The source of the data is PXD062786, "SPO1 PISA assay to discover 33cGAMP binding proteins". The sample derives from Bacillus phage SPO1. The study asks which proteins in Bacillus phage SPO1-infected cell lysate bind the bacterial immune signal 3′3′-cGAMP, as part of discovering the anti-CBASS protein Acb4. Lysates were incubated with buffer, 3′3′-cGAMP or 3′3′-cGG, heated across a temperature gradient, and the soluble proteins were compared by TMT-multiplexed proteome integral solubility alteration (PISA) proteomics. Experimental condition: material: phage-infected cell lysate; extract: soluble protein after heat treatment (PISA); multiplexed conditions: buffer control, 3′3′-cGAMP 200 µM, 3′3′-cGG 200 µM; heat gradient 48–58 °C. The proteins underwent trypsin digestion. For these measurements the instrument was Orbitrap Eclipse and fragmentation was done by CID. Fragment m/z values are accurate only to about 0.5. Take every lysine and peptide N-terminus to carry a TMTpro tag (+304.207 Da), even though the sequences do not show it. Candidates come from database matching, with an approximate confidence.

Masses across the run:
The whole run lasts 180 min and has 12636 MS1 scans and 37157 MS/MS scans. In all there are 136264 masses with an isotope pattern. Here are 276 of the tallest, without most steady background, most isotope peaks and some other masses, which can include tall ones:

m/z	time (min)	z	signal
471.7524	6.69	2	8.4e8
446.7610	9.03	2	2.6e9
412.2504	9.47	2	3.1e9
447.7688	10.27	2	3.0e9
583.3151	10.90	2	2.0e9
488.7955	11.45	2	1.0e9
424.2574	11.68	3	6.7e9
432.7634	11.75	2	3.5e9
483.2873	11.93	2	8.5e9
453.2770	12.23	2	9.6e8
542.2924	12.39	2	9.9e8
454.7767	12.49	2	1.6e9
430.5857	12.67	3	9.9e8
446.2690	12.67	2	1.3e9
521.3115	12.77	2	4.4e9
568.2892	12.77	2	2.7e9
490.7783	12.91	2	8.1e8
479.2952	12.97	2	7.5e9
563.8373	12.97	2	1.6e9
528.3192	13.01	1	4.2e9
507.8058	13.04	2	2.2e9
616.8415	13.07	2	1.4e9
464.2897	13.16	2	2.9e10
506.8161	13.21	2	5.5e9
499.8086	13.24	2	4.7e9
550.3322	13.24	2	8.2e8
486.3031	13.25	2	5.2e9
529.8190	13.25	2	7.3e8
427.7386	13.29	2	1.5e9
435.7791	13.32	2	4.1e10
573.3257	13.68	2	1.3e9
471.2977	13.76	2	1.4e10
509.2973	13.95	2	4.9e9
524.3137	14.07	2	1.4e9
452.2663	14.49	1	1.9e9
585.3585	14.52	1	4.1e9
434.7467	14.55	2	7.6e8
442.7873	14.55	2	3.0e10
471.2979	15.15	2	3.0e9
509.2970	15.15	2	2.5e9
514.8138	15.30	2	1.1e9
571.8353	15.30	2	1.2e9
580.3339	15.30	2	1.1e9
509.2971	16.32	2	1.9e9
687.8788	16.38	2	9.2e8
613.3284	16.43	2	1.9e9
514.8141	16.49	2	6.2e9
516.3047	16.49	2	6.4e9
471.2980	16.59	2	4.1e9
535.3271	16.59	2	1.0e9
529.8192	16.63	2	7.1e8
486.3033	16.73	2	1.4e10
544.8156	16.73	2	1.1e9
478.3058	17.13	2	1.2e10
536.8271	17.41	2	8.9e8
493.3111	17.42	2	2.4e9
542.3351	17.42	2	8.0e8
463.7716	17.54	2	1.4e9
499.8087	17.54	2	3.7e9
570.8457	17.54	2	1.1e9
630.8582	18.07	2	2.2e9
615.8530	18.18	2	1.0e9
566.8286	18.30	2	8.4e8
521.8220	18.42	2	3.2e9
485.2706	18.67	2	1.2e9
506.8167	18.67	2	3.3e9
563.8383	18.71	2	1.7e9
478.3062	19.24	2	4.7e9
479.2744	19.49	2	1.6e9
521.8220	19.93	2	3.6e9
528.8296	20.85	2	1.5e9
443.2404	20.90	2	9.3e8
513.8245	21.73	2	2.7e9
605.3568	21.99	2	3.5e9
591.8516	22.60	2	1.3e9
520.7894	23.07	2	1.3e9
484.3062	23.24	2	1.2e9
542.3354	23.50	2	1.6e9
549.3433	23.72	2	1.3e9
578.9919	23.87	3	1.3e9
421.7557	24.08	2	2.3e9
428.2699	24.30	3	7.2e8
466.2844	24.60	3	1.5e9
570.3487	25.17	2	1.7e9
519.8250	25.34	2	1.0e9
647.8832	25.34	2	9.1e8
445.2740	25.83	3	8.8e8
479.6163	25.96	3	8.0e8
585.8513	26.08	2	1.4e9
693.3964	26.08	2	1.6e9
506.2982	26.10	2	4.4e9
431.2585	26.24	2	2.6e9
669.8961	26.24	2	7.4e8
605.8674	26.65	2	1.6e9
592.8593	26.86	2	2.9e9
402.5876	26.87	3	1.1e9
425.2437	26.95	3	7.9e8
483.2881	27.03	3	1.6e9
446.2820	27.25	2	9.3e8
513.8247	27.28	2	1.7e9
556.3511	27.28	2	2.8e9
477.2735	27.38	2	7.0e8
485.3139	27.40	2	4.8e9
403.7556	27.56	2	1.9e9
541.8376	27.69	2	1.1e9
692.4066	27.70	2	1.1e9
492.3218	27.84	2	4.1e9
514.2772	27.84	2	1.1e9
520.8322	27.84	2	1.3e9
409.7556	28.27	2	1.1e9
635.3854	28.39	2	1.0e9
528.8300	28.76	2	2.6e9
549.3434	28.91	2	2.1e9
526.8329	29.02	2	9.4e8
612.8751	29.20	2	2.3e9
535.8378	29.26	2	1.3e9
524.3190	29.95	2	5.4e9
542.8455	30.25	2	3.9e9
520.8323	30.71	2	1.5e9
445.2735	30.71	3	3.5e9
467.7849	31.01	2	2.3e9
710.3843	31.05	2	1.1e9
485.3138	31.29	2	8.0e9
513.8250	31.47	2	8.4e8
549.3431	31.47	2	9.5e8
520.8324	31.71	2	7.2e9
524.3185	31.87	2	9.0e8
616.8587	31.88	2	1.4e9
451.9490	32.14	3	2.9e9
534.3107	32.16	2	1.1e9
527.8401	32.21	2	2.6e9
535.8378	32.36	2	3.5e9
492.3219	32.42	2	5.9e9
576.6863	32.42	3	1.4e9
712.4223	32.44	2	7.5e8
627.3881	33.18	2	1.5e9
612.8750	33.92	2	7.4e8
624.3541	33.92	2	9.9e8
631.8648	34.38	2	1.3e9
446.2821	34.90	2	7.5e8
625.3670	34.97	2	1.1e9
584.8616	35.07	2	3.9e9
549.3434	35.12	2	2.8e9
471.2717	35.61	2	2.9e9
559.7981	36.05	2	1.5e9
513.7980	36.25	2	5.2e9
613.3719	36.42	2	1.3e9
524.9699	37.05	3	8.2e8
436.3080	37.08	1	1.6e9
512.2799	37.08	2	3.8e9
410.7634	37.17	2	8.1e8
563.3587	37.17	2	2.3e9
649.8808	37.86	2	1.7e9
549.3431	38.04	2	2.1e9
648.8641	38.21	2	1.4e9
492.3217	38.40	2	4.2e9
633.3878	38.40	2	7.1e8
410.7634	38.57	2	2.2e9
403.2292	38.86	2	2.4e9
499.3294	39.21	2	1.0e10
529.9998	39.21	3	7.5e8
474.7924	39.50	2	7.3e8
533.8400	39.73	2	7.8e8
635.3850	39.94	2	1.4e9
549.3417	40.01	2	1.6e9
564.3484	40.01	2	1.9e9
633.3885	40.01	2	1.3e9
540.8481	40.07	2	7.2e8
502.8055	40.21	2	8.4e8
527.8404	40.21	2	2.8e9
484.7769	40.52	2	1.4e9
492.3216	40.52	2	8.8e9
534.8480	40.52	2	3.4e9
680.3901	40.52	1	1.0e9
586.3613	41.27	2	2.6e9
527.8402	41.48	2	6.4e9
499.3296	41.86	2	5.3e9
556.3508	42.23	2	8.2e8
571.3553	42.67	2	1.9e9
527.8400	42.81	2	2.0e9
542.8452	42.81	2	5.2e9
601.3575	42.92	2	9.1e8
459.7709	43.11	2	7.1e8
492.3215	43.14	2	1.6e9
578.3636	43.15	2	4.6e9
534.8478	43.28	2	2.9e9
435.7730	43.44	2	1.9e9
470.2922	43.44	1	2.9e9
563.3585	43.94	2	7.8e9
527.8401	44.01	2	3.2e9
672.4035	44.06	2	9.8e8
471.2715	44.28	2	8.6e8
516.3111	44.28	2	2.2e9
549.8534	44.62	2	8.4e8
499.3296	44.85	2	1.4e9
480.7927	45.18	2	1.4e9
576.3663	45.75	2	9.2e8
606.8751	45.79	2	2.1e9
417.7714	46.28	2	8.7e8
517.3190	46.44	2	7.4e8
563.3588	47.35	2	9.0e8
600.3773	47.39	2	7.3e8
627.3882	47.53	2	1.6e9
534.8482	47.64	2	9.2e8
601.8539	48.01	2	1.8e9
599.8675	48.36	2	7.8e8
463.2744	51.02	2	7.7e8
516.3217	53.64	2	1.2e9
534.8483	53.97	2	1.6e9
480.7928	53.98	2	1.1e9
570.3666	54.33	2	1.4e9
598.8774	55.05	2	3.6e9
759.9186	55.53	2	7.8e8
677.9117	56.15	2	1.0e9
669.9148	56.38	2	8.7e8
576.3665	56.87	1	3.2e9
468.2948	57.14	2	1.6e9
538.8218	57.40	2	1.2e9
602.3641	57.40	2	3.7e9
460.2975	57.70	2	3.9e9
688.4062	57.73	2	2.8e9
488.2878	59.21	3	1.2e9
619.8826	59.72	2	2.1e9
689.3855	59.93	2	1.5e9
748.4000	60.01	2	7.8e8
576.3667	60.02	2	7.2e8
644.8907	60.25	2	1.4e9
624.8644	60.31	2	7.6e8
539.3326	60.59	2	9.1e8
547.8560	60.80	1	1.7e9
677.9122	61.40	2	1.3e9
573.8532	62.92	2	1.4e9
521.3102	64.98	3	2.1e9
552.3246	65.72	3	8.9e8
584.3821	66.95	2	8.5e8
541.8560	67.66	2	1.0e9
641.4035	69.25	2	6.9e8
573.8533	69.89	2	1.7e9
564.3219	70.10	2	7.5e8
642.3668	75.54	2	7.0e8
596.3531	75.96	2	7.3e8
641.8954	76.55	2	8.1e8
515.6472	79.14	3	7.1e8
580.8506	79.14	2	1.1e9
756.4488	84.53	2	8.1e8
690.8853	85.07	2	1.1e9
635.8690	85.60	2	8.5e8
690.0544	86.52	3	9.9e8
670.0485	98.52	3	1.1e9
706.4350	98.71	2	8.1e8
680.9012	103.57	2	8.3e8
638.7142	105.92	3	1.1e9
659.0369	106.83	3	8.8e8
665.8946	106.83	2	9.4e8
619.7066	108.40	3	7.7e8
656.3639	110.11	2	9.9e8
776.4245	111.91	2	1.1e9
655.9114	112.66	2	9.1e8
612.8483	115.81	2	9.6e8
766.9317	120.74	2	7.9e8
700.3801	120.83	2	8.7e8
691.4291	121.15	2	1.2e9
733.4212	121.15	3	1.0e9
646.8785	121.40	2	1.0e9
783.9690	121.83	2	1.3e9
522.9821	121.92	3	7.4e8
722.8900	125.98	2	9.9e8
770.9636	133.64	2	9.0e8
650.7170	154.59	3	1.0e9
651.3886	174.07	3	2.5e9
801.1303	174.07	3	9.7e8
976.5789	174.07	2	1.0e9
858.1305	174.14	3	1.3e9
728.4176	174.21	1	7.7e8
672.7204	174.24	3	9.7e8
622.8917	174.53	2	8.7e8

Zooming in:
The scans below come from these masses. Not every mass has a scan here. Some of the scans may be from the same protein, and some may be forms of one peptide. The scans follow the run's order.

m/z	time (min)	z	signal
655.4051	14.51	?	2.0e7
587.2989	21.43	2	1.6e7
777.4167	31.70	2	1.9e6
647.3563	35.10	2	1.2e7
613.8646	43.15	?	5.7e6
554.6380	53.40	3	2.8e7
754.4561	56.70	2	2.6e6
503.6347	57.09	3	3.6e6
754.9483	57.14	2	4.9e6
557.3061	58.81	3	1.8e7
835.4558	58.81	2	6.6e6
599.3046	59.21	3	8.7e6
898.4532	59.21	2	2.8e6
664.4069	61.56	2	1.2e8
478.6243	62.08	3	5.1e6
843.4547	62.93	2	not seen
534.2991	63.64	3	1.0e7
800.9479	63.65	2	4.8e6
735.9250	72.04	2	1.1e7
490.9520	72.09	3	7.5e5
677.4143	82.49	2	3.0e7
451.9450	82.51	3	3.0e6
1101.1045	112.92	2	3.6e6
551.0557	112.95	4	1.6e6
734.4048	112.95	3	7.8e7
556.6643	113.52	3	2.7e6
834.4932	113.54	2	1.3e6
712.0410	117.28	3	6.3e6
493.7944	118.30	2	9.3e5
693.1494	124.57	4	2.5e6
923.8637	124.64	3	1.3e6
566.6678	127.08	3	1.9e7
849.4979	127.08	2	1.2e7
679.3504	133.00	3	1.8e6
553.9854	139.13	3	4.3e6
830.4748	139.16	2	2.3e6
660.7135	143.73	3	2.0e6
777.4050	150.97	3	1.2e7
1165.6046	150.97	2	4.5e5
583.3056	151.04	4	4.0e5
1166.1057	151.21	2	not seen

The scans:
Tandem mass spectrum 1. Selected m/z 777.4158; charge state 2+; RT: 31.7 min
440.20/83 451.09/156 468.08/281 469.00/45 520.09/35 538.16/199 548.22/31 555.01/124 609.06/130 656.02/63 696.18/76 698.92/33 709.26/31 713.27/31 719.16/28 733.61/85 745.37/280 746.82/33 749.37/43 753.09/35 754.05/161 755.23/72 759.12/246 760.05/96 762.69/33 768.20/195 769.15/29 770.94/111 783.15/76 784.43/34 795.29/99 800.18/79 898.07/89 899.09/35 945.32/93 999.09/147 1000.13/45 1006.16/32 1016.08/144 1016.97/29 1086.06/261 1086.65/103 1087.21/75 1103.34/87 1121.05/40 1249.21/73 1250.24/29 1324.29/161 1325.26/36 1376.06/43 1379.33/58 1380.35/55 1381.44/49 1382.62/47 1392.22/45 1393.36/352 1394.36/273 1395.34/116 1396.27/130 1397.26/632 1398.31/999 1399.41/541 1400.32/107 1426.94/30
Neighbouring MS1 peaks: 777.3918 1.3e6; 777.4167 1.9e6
Peak identities: 451.09 is y1+; 468.08 is b1+; 469.00 is b1+ isotope; 520.09 is y2-H2O+; 538.16 is y2+; 555.01 is b2+; 609.06 is y3+; 656.02 is b3+; 696.18 is y4+; 753.09 is b4-H2O+; 768.20 is p-H2O++; 770.94 is b4+; 783.15 is y5+; 898.07 is y6+; 899.09 is y6+ isotope; 945.32 is b6+; 999.09 is y7+; 1000.13 is y7+ isotope; 1016.08 is b7+; 1016.97 is b7+ isotope; 1086.06 is y8+; 1103.34 is b8+
ID: YSTDSSASK (0.99)

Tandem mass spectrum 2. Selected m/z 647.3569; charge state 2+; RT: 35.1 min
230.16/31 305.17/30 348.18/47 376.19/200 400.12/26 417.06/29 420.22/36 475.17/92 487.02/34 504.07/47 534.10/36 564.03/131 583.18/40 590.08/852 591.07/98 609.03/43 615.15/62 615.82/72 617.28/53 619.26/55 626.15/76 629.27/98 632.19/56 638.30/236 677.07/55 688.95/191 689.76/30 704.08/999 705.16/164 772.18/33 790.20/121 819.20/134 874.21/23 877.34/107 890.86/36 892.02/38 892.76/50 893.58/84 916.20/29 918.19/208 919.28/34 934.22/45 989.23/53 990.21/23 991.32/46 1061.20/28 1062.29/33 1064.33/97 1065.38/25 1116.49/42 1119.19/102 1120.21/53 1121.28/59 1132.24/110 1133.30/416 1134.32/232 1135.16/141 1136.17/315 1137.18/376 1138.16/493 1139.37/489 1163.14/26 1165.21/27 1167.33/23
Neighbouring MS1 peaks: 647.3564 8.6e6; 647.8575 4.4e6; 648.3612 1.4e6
Peak identities: 376.19 is b1+; 417.06 is y4+; 475.17 is b2+; 487.02 is y5-NH3+; 504.07 is y5+; 590.08 is b3+; 591.07 is b3+ isotope; 617.28 is y6+; 638.30 is p-H2O++; 677.07 is b4+; 704.08 is y7+; 705.16 is y7+ isotope; 772.18 is b5-H2O+; 790.20 is b5+; 819.20 is y8+; 877.34 is b6+; 916.20 is b7-H2O+; 918.19 is y9+; 919.28 is y9+ isotope; 934.22 is b7+; 991.32 is b8+; 1119.19 is b9+; 1120.21 is b9+ isotope
ID: AVDSLSGGQR (0.99)

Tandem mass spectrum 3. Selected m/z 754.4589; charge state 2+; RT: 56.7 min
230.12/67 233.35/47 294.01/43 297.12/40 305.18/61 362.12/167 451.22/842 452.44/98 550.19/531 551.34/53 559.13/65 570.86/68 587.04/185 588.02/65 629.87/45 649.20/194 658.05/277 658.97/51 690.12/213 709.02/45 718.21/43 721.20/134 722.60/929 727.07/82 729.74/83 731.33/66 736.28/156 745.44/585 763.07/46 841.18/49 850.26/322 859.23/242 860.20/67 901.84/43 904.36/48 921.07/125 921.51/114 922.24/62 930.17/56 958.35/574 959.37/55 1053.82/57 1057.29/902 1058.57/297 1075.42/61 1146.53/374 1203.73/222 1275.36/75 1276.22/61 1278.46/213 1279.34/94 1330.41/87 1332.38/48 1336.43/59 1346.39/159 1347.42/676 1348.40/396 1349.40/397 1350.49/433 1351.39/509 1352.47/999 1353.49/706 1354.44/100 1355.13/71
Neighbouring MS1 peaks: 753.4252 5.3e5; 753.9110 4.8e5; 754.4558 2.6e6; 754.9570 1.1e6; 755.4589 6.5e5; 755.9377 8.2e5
Peak identities: 362.12 is b1+; 451.22 is y1+; 550.19 is y2+; 551.34 is y2+ isotope; 559.13 is a3+; 587.04 is b3+; 588.02 is b3+ isotope; 649.20 is y3+; 658.05 is b4+; 658.97 is b4+ isotope; 727.07 is b5-H2O+; 745.44 is p-H2O++; 841.18 is b6-H2O+; 850.26 is y5+; 859.23 is b6+; 860.20 is b6+ isotope; 904.36 is y6-NH3+; 921.07 is y6+; 958.35 is b7+; 959.37 is b7+ isotope; 1057.29 is b8+; 1146.53 is y8+
ID: GPQASNVVK (0.99)

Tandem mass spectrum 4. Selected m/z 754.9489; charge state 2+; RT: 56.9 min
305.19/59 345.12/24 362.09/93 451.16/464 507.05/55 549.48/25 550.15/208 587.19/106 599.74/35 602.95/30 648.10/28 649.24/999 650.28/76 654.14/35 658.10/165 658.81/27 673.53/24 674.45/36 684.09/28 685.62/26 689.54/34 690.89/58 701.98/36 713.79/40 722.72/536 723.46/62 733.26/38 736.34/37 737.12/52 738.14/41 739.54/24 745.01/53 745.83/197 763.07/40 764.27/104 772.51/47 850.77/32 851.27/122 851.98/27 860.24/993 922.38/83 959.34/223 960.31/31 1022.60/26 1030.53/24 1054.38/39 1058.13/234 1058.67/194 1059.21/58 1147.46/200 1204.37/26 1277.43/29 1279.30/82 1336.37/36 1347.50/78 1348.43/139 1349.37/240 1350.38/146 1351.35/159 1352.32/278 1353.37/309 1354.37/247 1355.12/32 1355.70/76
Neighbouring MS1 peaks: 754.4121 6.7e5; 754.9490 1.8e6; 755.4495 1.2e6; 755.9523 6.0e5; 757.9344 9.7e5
Relative to scan 3, the neutral mass is about 0.98 Da heavier. Shared peaks include scan 3's b1+, b3+, b4+, y1+, y2+ and y3+.
Peak identities: 362.09 is b1+; 451.16 is y1+; 550.15 is y2+; 587.19 is b3+; 649.24 is y3+; 650.28 is y3+ isotope; 658.10 is b4+; 745.83 is p-H2O++; 764.27 is y4+; 851.27 is y5+; 860.24 is b6+; 922.38 is y6+; 959.34 is b7+; 960.31 is b7+ isotope; 1147.46 is y8+
ID: GPQASN(deam)VVK (0.99)

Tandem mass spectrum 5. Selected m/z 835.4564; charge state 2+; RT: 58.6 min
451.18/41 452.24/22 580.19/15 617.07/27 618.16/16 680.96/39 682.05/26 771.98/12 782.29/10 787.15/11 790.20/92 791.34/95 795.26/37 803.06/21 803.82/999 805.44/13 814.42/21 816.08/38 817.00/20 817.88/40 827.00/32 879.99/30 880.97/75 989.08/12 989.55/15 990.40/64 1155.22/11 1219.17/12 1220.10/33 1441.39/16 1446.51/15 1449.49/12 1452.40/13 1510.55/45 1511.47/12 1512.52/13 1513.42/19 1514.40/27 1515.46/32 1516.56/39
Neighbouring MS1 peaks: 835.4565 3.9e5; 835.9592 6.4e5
Peak identities: 451.18 is y1+; 580.19 is y2+; 680.96 is b3+; 790.20 is y4+; 879.99 is b5+
ID: M(ox)NDAQPLEK (0.90)

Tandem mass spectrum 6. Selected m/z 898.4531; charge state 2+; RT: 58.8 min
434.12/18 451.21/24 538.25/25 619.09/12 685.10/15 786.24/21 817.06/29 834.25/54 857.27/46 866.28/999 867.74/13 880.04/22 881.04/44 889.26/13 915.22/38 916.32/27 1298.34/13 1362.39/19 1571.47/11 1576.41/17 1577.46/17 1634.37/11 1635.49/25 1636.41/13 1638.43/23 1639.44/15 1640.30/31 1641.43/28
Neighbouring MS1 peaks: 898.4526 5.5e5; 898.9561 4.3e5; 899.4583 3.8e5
Peak identities: 451.21 is y1+; 538.25 is y2+; 619.09 is b3+; 786.24 is y4+; 881.04 is b5+; 915.22 is y5+; 916.32 is y5+ isotope
ID: EGQM(ox)DETFSK (0.90)

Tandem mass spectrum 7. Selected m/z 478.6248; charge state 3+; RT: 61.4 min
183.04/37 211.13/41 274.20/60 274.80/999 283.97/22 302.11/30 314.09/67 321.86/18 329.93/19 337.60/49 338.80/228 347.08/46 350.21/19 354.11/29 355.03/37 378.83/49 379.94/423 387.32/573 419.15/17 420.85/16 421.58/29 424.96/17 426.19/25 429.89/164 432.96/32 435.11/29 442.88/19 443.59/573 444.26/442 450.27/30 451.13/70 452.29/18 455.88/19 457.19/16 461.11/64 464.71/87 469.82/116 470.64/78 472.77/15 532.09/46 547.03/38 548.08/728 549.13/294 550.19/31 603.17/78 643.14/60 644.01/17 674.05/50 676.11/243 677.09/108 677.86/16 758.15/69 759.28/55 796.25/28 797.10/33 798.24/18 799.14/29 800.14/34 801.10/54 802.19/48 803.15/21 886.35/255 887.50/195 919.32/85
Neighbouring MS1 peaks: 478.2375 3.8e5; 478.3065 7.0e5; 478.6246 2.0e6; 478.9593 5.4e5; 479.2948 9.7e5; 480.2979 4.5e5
Peak identities: 274.80 is y2++; 338.80 is b3++; 379.94 is y4++; 387.32 is b4++; 443.59 is b5++; 444.26 is y5++; 451.13 is y1+; 452.29 is y1+ isotope; 547.03 is b2+; 548.08 is y2+; 549.13 is y2+ isotope; 676.11 is b3+; 677.09 is b3+ isotope; 886.35 is b5+
ID: NQEPLPK (0.98)

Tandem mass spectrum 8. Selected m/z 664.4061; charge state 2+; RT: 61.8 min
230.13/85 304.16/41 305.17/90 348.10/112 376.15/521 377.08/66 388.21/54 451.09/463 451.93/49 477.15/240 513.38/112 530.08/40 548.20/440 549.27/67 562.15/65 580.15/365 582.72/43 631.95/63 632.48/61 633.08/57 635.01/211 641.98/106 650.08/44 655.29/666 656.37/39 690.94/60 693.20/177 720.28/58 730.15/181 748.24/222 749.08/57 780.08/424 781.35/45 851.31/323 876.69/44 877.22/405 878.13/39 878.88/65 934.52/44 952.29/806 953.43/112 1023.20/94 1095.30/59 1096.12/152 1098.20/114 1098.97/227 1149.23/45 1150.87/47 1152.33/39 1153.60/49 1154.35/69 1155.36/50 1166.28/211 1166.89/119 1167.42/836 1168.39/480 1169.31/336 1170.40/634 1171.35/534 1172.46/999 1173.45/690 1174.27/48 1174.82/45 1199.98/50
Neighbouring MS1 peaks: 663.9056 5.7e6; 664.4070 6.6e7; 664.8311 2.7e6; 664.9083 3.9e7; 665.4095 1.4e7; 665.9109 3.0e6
Peak identities: 348.10 is a1+; 376.15 is b1+; 377.08 is b1+ isotope; 451.09 is y1+; 451.93 is y1+ isotope; 477.15 is b2+; 530.08 is b3-H2O+; 548.20 is b3+; 549.27 is b3+ isotope; 562.15 is y2-H2O+; 580.15 is y2+; 635.01 is b4+; 655.29 is p-H2O++; 693.20 is y3+; 720.28 is a5+; 730.15 is b5-H2O+; 748.24 is b5+; 749.08 is b5+ isotope; 780.08 is y4+; 851.31 is y5+; 877.22 is b6+; 878.13 is b6+ isotope; 952.29 is y6+; 953.43 is y6+ isotope
ID: ATASLEK (0.99)

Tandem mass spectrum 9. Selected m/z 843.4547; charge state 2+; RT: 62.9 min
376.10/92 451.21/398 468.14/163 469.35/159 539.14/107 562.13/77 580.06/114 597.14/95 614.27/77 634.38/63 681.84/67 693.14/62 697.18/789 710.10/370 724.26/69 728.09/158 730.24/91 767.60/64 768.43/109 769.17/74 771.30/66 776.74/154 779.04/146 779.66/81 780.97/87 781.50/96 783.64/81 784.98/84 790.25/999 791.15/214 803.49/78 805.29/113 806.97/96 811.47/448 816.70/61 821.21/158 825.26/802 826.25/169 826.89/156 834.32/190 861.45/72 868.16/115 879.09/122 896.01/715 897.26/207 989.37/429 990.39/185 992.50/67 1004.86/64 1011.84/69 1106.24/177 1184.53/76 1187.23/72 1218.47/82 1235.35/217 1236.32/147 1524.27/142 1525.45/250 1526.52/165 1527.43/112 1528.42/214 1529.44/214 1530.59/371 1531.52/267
Compared with scan 5, the neutral mass is about 16.00 Da heavier. The peaks in common include that scan's y1+, y2+ and y4+. Shifted by that mass: scan 5's b3+ to 697.18, b5+ to 896.01.
Peak identities: 451.21 is y1+; 468.14 is b1+; 562.13 is y2-H2O+; 580.06 is y2+; 693.14 is y3+; 697.18 is b3+; 790.25 is y4+; 791.15 is y4+ isotope; 834.32 is p-H2O++; 879.09 is b5-NH3+; 896.01 is b5+; 989.37 is y6+; 990.39 is y6+ isotope; 1106.24 is b7+; 1218.47 is y8+; 1235.35 is b8+; 1236.32 is b8+ isotope
ID: M(diox)NDAQPLEK (0.90)

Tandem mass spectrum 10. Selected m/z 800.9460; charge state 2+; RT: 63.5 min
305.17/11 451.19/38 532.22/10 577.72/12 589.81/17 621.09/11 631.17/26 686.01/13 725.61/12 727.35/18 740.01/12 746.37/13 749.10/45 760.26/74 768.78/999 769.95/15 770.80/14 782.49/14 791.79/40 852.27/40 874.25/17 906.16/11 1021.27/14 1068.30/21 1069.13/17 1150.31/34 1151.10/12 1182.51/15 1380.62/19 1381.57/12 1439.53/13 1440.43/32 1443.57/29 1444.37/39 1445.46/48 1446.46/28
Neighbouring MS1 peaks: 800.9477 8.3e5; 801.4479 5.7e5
Peak identities: 451.19 is y1+; 631.17 is b3+; 791.79 is p-H2O++; 874.25 is b5+; 1021.27 is b6+; 1150.31 is b7+
ID: NLVNEM(ox)EK (0.85); another sequence or form (0.15)

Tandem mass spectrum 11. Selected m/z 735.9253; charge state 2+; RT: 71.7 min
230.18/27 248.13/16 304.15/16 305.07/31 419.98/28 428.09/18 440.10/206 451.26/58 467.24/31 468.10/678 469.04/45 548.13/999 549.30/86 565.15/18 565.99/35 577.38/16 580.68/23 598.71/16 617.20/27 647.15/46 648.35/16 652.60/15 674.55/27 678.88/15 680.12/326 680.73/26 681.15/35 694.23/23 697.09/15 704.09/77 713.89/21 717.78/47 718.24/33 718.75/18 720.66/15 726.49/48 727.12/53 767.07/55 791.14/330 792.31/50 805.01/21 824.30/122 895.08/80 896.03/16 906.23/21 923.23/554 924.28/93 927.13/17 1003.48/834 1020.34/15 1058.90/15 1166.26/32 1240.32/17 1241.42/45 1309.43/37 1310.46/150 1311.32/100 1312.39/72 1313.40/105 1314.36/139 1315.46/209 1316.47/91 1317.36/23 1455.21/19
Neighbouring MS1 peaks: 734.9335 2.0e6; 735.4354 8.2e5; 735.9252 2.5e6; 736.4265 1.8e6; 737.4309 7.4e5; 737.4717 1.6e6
Peak identities: 440.10 is a1+; 451.26 is y1+; 468.10 is b1+; 469.04 is b1+ isotope; 548.13 is y2+; 549.30 is y2+ isotope; 565.15 is b2+; 647.15 is y3+; 648.35 is y3+ isotope; 680.12 is b3+; 704.09 is y4+; 767.07 is b4+; 791.14 is y5+; 792.31 is y5+ isotope; 824.30 is b5+; 906.23 is y6+; 923.23 is b6+; 924.28 is b6+ isotope; 1003.48 is y7+; 1020.34 is b7+
ID: YPDSGVPK (0.99)

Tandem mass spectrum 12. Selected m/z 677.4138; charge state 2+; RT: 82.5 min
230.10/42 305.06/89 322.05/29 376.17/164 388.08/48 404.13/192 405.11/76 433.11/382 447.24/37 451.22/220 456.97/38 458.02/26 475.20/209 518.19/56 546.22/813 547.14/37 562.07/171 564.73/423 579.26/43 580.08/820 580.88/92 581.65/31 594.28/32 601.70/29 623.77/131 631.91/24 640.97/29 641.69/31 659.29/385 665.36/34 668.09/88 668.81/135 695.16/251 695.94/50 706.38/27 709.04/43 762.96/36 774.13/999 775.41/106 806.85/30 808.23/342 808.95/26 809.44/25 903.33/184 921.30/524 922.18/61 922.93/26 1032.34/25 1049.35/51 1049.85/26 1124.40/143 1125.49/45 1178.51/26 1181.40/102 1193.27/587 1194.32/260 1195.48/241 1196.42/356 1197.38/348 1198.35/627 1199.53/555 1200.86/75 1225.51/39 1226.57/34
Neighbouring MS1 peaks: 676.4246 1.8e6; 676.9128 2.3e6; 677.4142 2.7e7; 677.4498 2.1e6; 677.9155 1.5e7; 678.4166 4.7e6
Peak identities: 433.11 is b2+; 451.22 is y1+; 518.19 is a3+; 546.22 is b3+; 547.14 is b3+ isotope; 562.07 is y2-H2O+; 580.08 is y2+; 659.29 is b4+; 668.09 is p-H2O++; 695.16 is y3+; 774.13 is b5+; 808.23 is y4+; 903.33 is b6+; 921.30 is y5+; 922.18 is y5+ isotope
ID: GALLDEK (0.95)

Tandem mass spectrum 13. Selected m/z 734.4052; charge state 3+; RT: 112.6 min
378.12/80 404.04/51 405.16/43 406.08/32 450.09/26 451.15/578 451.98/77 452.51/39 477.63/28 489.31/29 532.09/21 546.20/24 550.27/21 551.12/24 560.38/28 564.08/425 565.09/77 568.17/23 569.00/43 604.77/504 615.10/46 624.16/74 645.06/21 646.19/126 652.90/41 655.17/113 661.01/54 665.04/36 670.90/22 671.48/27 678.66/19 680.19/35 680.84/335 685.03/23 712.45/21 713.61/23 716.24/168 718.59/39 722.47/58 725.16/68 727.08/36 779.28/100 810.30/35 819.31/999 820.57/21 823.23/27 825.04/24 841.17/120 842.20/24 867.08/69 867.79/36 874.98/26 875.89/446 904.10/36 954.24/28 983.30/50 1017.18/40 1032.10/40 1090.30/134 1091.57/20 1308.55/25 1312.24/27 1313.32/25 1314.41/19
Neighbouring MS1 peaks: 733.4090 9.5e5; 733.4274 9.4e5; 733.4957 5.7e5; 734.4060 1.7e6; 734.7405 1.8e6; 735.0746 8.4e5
Peak identities: 451.15 is y1+; 451.98 is y1+ isotope; 532.09 is b2+; 564.08 is y2+; 565.09 is y2+ isotope; 624.16 is b9++; 661.01 is b3+; 680.84 is b10++; 713.61 is y9++; 727.08 is y3+; 819.31 is b12++; 823.23 is y4-H2O+; 841.17 is y4+; 842.20 is y4+ isotope; 875.89 is b13++; 904.10 is b6+; 954.24 is y5+
ID: NIEGGEQSQLNYLK (0.99)

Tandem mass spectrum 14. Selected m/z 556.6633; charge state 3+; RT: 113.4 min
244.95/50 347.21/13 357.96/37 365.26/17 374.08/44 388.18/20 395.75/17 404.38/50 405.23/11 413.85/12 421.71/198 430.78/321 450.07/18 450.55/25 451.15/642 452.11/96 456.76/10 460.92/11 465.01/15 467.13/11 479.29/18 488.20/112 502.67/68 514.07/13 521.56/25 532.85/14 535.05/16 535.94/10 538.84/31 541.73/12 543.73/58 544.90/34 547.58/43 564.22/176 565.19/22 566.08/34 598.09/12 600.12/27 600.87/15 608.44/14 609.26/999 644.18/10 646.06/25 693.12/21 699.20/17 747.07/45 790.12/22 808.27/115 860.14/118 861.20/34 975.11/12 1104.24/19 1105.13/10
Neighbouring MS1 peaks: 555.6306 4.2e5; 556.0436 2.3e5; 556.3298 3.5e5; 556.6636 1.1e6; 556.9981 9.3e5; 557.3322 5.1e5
Peak identities: 374.08 is b4++; 421.71 is b5-H2O++; 430.78 is b5++; 451.15 is y1+; 452.11 is y1+ isotope; 488.20 is b6++; 502.67 is y6-H2O++; 543.73 is b7-H2O++; 564.22 is y2+; 565.19 is y2+ isotope; 600.12 is b8-H2O++; 609.26 is b8++; 646.06 is b3+; 693.12 is y3+; 747.07 is b4+; 808.27 is y4+; 860.14 is b5+; 861.20 is b5+ isotope
ID: VNQTIDELK (0.99)

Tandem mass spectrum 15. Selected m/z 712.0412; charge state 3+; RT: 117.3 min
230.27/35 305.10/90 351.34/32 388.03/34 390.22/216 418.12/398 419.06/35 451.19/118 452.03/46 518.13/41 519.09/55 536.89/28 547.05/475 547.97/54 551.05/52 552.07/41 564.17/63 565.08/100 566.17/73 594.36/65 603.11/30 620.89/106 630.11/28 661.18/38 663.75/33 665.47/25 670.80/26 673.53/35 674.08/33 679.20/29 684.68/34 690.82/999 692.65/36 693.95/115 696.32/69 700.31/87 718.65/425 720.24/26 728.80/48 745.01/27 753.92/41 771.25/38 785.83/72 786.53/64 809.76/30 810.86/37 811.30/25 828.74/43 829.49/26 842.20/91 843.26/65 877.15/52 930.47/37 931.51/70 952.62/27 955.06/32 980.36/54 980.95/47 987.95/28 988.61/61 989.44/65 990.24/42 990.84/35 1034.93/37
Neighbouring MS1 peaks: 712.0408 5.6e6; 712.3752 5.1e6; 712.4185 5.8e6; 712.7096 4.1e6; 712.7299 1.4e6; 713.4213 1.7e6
Peak identities: 451.19 is y1+; 452.03 is y1+ isotope; 547.05 is y6++; 564.17 is y2+; 663.75 is y8++; 720.24 is y9++; 785.83 is b10++; 842.20 is b11++
ID: NFEIYADM(ox)EHLK (0.98)

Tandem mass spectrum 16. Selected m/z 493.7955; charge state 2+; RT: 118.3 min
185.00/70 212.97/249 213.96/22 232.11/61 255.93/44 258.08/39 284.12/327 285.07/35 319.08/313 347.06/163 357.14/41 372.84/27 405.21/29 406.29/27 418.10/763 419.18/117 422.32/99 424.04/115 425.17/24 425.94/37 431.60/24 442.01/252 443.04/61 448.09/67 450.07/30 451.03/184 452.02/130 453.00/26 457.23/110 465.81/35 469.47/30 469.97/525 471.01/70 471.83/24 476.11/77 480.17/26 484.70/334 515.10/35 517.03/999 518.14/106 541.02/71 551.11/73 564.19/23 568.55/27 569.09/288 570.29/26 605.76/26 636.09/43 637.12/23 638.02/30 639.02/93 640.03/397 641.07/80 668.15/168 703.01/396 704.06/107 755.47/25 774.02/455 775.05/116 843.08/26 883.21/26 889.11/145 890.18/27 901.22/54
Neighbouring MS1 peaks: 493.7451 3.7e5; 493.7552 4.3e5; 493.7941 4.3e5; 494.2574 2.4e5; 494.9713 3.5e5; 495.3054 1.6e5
Peak identities: none made
ID: not identified

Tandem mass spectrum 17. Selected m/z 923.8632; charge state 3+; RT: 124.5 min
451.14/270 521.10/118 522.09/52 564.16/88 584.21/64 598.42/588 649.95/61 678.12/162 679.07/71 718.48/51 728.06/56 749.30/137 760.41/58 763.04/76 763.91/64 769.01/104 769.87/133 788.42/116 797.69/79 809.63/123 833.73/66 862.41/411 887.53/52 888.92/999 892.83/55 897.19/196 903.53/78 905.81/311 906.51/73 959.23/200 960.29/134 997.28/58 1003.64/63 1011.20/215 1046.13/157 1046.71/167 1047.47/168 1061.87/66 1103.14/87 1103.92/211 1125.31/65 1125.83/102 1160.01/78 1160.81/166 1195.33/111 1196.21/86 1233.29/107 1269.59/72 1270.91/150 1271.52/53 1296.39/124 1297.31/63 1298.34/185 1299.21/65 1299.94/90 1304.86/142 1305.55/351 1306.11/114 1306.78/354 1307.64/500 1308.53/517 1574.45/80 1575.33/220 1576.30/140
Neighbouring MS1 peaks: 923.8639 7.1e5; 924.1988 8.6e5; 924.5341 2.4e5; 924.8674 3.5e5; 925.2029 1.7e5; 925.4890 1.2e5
Peak identities: 451.14 is y1+; 521.10 is b2+; 522.09 is b2+ isotope; 564.16 is y2+; 598.42 is b5++; 678.12 is y3+; 679.07 is y3+ isotope; 749.30 is y4+; 760.41 is b9-H2O++; 769.87 is b9++; 797.69 is b10++; 862.41 is y5+; 905.81 is b12++; 959.23 is y6+; 960.29 is y6+ isotope; 1011.20 is b14++; 1046.71 is b15++ or y7+; 1103.92 is b16++; 1125.31 is y16++; 1160.01 is b17++; 1195.33 is b5+; 1196.21 is b5+ isotope
ID: TDEIKPSGTGESPLANIK (0.99)

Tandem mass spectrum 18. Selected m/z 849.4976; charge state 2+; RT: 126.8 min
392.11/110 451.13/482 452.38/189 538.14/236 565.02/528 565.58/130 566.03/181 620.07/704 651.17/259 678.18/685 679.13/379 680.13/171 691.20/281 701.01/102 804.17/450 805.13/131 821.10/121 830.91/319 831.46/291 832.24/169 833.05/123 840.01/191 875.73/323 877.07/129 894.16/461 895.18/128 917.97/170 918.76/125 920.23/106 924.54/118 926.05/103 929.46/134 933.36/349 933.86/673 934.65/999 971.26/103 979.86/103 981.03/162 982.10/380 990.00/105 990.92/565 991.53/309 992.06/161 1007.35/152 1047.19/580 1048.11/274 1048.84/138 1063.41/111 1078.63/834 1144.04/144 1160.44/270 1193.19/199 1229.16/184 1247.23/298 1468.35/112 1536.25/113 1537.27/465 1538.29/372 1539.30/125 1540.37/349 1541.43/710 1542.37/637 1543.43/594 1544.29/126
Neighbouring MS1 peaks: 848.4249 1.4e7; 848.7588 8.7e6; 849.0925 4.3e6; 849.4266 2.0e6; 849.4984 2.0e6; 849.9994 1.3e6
Peak identities: 392.11 is b1+; 451.13 is y1+; 538.14 is y2+; 620.07 is b3+; 651.17 is y3+; 691.20 is b4+; 804.17 is b5+; 805.13 is b5+ isotope; 894.16 is y5+; 895.18 is y5+ isotope; 1007.35 is y6+; 1047.19 is b7+; 1048.11 is b7+ isotope; 1078.63 is y7+; 1160.44 is b8+; 1193.19 is y8+; 1247.23 is b9+
ID: SLDAINELSK (0.99)

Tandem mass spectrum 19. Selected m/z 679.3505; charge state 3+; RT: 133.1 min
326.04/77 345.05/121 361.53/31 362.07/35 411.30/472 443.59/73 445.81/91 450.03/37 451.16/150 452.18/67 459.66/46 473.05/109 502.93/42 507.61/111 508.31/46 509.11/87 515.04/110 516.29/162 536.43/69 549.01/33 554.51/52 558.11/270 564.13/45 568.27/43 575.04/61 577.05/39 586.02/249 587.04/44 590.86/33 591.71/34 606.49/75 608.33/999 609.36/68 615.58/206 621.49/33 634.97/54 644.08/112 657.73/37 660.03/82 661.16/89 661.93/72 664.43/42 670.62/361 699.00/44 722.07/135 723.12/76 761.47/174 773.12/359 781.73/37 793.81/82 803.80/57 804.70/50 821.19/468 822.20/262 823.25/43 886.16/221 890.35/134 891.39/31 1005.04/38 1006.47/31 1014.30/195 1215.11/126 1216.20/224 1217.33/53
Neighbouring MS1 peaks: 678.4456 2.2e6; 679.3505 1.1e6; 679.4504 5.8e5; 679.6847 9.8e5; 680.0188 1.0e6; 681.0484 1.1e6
Peak identities: 411.30 is b6++; 445.81 is y7++; 502.93 is y8++; 515.04 is y4+; 516.29 is b8++; 575.04 is b4+; 608.33 is y10++; 657.73 is y11++; 660.03 is y5-H2O+; 661.16 is y5-NH3+; 670.62 is b11-H2O++; 722.07 is b5+ or y12-H2O++; 761.47 is b12++; 821.19 is b6+; 822.20 is b6+ isotope; 890.35 is y7+ or a7+; 1005.04 is y8+; 1215.11 is y10+
ID: AGAAFVPIDPDYPDQR (0.90)

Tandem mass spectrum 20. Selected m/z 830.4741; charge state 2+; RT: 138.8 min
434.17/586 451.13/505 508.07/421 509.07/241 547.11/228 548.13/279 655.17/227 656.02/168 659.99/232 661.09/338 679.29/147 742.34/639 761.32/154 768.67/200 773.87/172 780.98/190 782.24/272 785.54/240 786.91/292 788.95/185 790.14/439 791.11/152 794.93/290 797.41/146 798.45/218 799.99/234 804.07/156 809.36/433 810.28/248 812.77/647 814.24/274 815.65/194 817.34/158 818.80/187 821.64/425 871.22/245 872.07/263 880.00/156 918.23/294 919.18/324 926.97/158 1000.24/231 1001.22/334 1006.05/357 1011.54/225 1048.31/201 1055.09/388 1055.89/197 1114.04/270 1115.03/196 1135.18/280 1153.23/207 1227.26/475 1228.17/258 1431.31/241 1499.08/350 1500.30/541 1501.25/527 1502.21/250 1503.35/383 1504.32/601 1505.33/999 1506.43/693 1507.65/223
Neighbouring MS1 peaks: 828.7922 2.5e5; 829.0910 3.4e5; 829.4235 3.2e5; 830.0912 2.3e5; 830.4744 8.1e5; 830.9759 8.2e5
Peak identities: 434.17 is b1+; 451.13 is y1+; 508.07 is y2+; 547.11 is b2+; 655.17 is y3+; 742.34 is y4+; 821.64 is p-H2O++; 871.22 is y5+; 918.23 is b5+; 1000.24 is y6+
ID: ELLEESFGK (0.99)

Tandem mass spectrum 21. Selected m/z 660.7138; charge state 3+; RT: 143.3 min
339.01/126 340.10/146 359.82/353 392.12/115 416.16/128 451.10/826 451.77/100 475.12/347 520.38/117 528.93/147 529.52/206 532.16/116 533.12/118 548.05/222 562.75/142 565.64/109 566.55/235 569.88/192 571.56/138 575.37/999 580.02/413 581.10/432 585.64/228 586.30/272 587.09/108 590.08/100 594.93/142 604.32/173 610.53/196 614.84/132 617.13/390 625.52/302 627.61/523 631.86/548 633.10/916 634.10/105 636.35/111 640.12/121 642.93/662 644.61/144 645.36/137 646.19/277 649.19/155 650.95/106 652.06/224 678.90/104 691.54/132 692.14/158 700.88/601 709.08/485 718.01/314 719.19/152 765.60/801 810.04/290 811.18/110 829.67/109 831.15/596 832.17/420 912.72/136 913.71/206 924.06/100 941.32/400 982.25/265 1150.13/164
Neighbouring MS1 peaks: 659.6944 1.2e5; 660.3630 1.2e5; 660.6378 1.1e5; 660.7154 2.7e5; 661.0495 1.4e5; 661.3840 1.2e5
Peak identities: 416.16 is b4++; 451.10 is y1+; 529.52 is b6++; 575.37 is y7++; 580.02 is y2+; 581.10 is b2+; 585.64 is b7++; 631.86 is y8++; 636.35 is b8++; 700.88 is b9++; 709.08 is y3+; 718.01 is b3+; 719.19 is b3+ isotope; 765.60 is b10++; 810.04 is y4+; 811.18 is y4+ isotope; 831.15 is b4+
ID: YLHLPELTEEK (0.99)

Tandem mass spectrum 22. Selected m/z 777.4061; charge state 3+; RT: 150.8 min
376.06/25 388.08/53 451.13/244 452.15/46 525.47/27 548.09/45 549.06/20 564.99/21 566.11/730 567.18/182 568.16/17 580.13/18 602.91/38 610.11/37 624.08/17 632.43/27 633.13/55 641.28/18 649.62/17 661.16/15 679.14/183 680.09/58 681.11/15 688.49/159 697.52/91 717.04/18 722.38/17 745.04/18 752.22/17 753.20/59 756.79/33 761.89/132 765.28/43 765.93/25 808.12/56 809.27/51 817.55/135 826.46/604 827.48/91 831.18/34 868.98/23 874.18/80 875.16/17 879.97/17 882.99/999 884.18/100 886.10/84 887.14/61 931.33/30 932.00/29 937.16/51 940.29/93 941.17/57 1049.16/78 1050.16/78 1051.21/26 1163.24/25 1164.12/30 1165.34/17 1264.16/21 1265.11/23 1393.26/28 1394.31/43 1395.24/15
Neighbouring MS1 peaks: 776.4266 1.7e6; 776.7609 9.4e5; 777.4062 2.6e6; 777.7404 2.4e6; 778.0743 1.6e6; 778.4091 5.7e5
Peak identities: 376.06 is b1+; 451.13 is y1+; 452.15 is y1+ isotope; 548.09 is y2-H2O+; 566.11 is y2+; 567.18 is y2+ isotope; 610.11 is b3+; 679.14 is y3+; 680.09 is y3+ isotope; 688.49 is b9-H2O++ or b9-NH3++; 697.52 is b9++; 761.89 is b10++; 808.12 is y4+; 817.55 is b11-H2O++ or b11-NH3++; 826.46 is b11++; 882.99 is b12++; 886.10 is b5+; 887.14 is b5+ isotope; 931.33 is b13-H2O++; 937.16 is y5+; 940.29 is b13++; 1163.24 is b7+; 1393.26 is b9+
ID: ASFYLYNTEEEIDK (0.99)

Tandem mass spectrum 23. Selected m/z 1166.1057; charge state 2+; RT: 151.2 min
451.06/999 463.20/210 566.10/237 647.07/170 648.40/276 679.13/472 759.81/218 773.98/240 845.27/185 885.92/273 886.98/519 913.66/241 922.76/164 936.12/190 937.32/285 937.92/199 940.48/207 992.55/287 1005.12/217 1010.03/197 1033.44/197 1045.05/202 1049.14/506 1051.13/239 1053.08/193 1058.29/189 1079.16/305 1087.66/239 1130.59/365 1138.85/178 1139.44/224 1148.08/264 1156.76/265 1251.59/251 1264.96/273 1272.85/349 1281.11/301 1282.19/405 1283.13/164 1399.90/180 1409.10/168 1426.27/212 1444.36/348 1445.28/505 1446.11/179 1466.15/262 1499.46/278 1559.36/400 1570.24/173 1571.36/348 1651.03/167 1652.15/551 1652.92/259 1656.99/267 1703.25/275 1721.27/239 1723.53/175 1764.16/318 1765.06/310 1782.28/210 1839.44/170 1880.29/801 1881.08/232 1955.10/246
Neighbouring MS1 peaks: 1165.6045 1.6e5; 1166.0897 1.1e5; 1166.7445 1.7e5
Peak identities: 451.06 is y1+; 463.20 is b2+; 566.10 is y2+; 679.13 is y3+; 937.32 is y5+; 1156.76 is p-H2O++; 1444.36 is y9+; 1955.10 is y13+
ID: ASFYLYNTEEEIDK at M+1 (0.99)

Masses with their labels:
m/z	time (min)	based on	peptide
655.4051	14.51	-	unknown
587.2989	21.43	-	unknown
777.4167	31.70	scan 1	YSTDSSASK
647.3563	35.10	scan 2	AVDSLSGGQR
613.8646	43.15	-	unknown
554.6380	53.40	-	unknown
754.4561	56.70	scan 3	GPQASNVVK
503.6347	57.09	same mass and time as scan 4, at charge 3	GPQASN(deam)VVK
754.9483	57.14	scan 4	GPQASN(deam)VVK
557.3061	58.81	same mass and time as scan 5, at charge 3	M(ox)NDAQPLEK
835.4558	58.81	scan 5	M(ox)NDAQPLEK
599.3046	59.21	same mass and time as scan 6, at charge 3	EGQM(ox)DETFSK
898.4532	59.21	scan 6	EGQM(ox)DETFSK
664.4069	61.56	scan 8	ATASLEK
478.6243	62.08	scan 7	NQEPLPK
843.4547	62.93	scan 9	M(diox)NDAQPLEK
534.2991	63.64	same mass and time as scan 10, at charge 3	NLVNEM(ox)EK
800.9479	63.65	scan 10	NLVNEM(ox)EK
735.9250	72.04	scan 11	YPDSGVPK
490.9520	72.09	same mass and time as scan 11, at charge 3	YPDSGVPK
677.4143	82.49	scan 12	GALLDEK
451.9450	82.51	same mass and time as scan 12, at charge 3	GALLDEK
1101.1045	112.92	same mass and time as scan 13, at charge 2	NIEGGEQSQLNYLK
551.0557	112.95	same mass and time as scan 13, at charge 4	NIEGGEQSQLNYLK
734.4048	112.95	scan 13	NIEGGEQSQLNYLK
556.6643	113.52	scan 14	VNQTIDELK
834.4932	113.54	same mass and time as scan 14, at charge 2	VNQTIDELK
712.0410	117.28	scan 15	NFEIYADM(ox)EHLK
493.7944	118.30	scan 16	unknown
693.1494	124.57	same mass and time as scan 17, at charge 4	TDEIKPSGTGESPLANIK
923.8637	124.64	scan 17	TDEIKPSGTGESPLANIK
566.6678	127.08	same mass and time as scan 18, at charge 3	SLDAINELSK
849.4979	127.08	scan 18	SLDAINELSK
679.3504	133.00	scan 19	AGAAFVPIDPDYPDQR
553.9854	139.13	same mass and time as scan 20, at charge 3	ELLEESFGK
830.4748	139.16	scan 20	ELLEESFGK
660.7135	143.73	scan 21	YLHLPELTEEK
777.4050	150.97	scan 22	ASFYLYNTEEEIDK
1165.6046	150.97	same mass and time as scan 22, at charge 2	ASFYLYNTEEEIDK
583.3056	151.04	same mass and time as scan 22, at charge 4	ASFYLYNTEEEIDK
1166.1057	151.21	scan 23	ASFYLYNTEEEIDK at M+1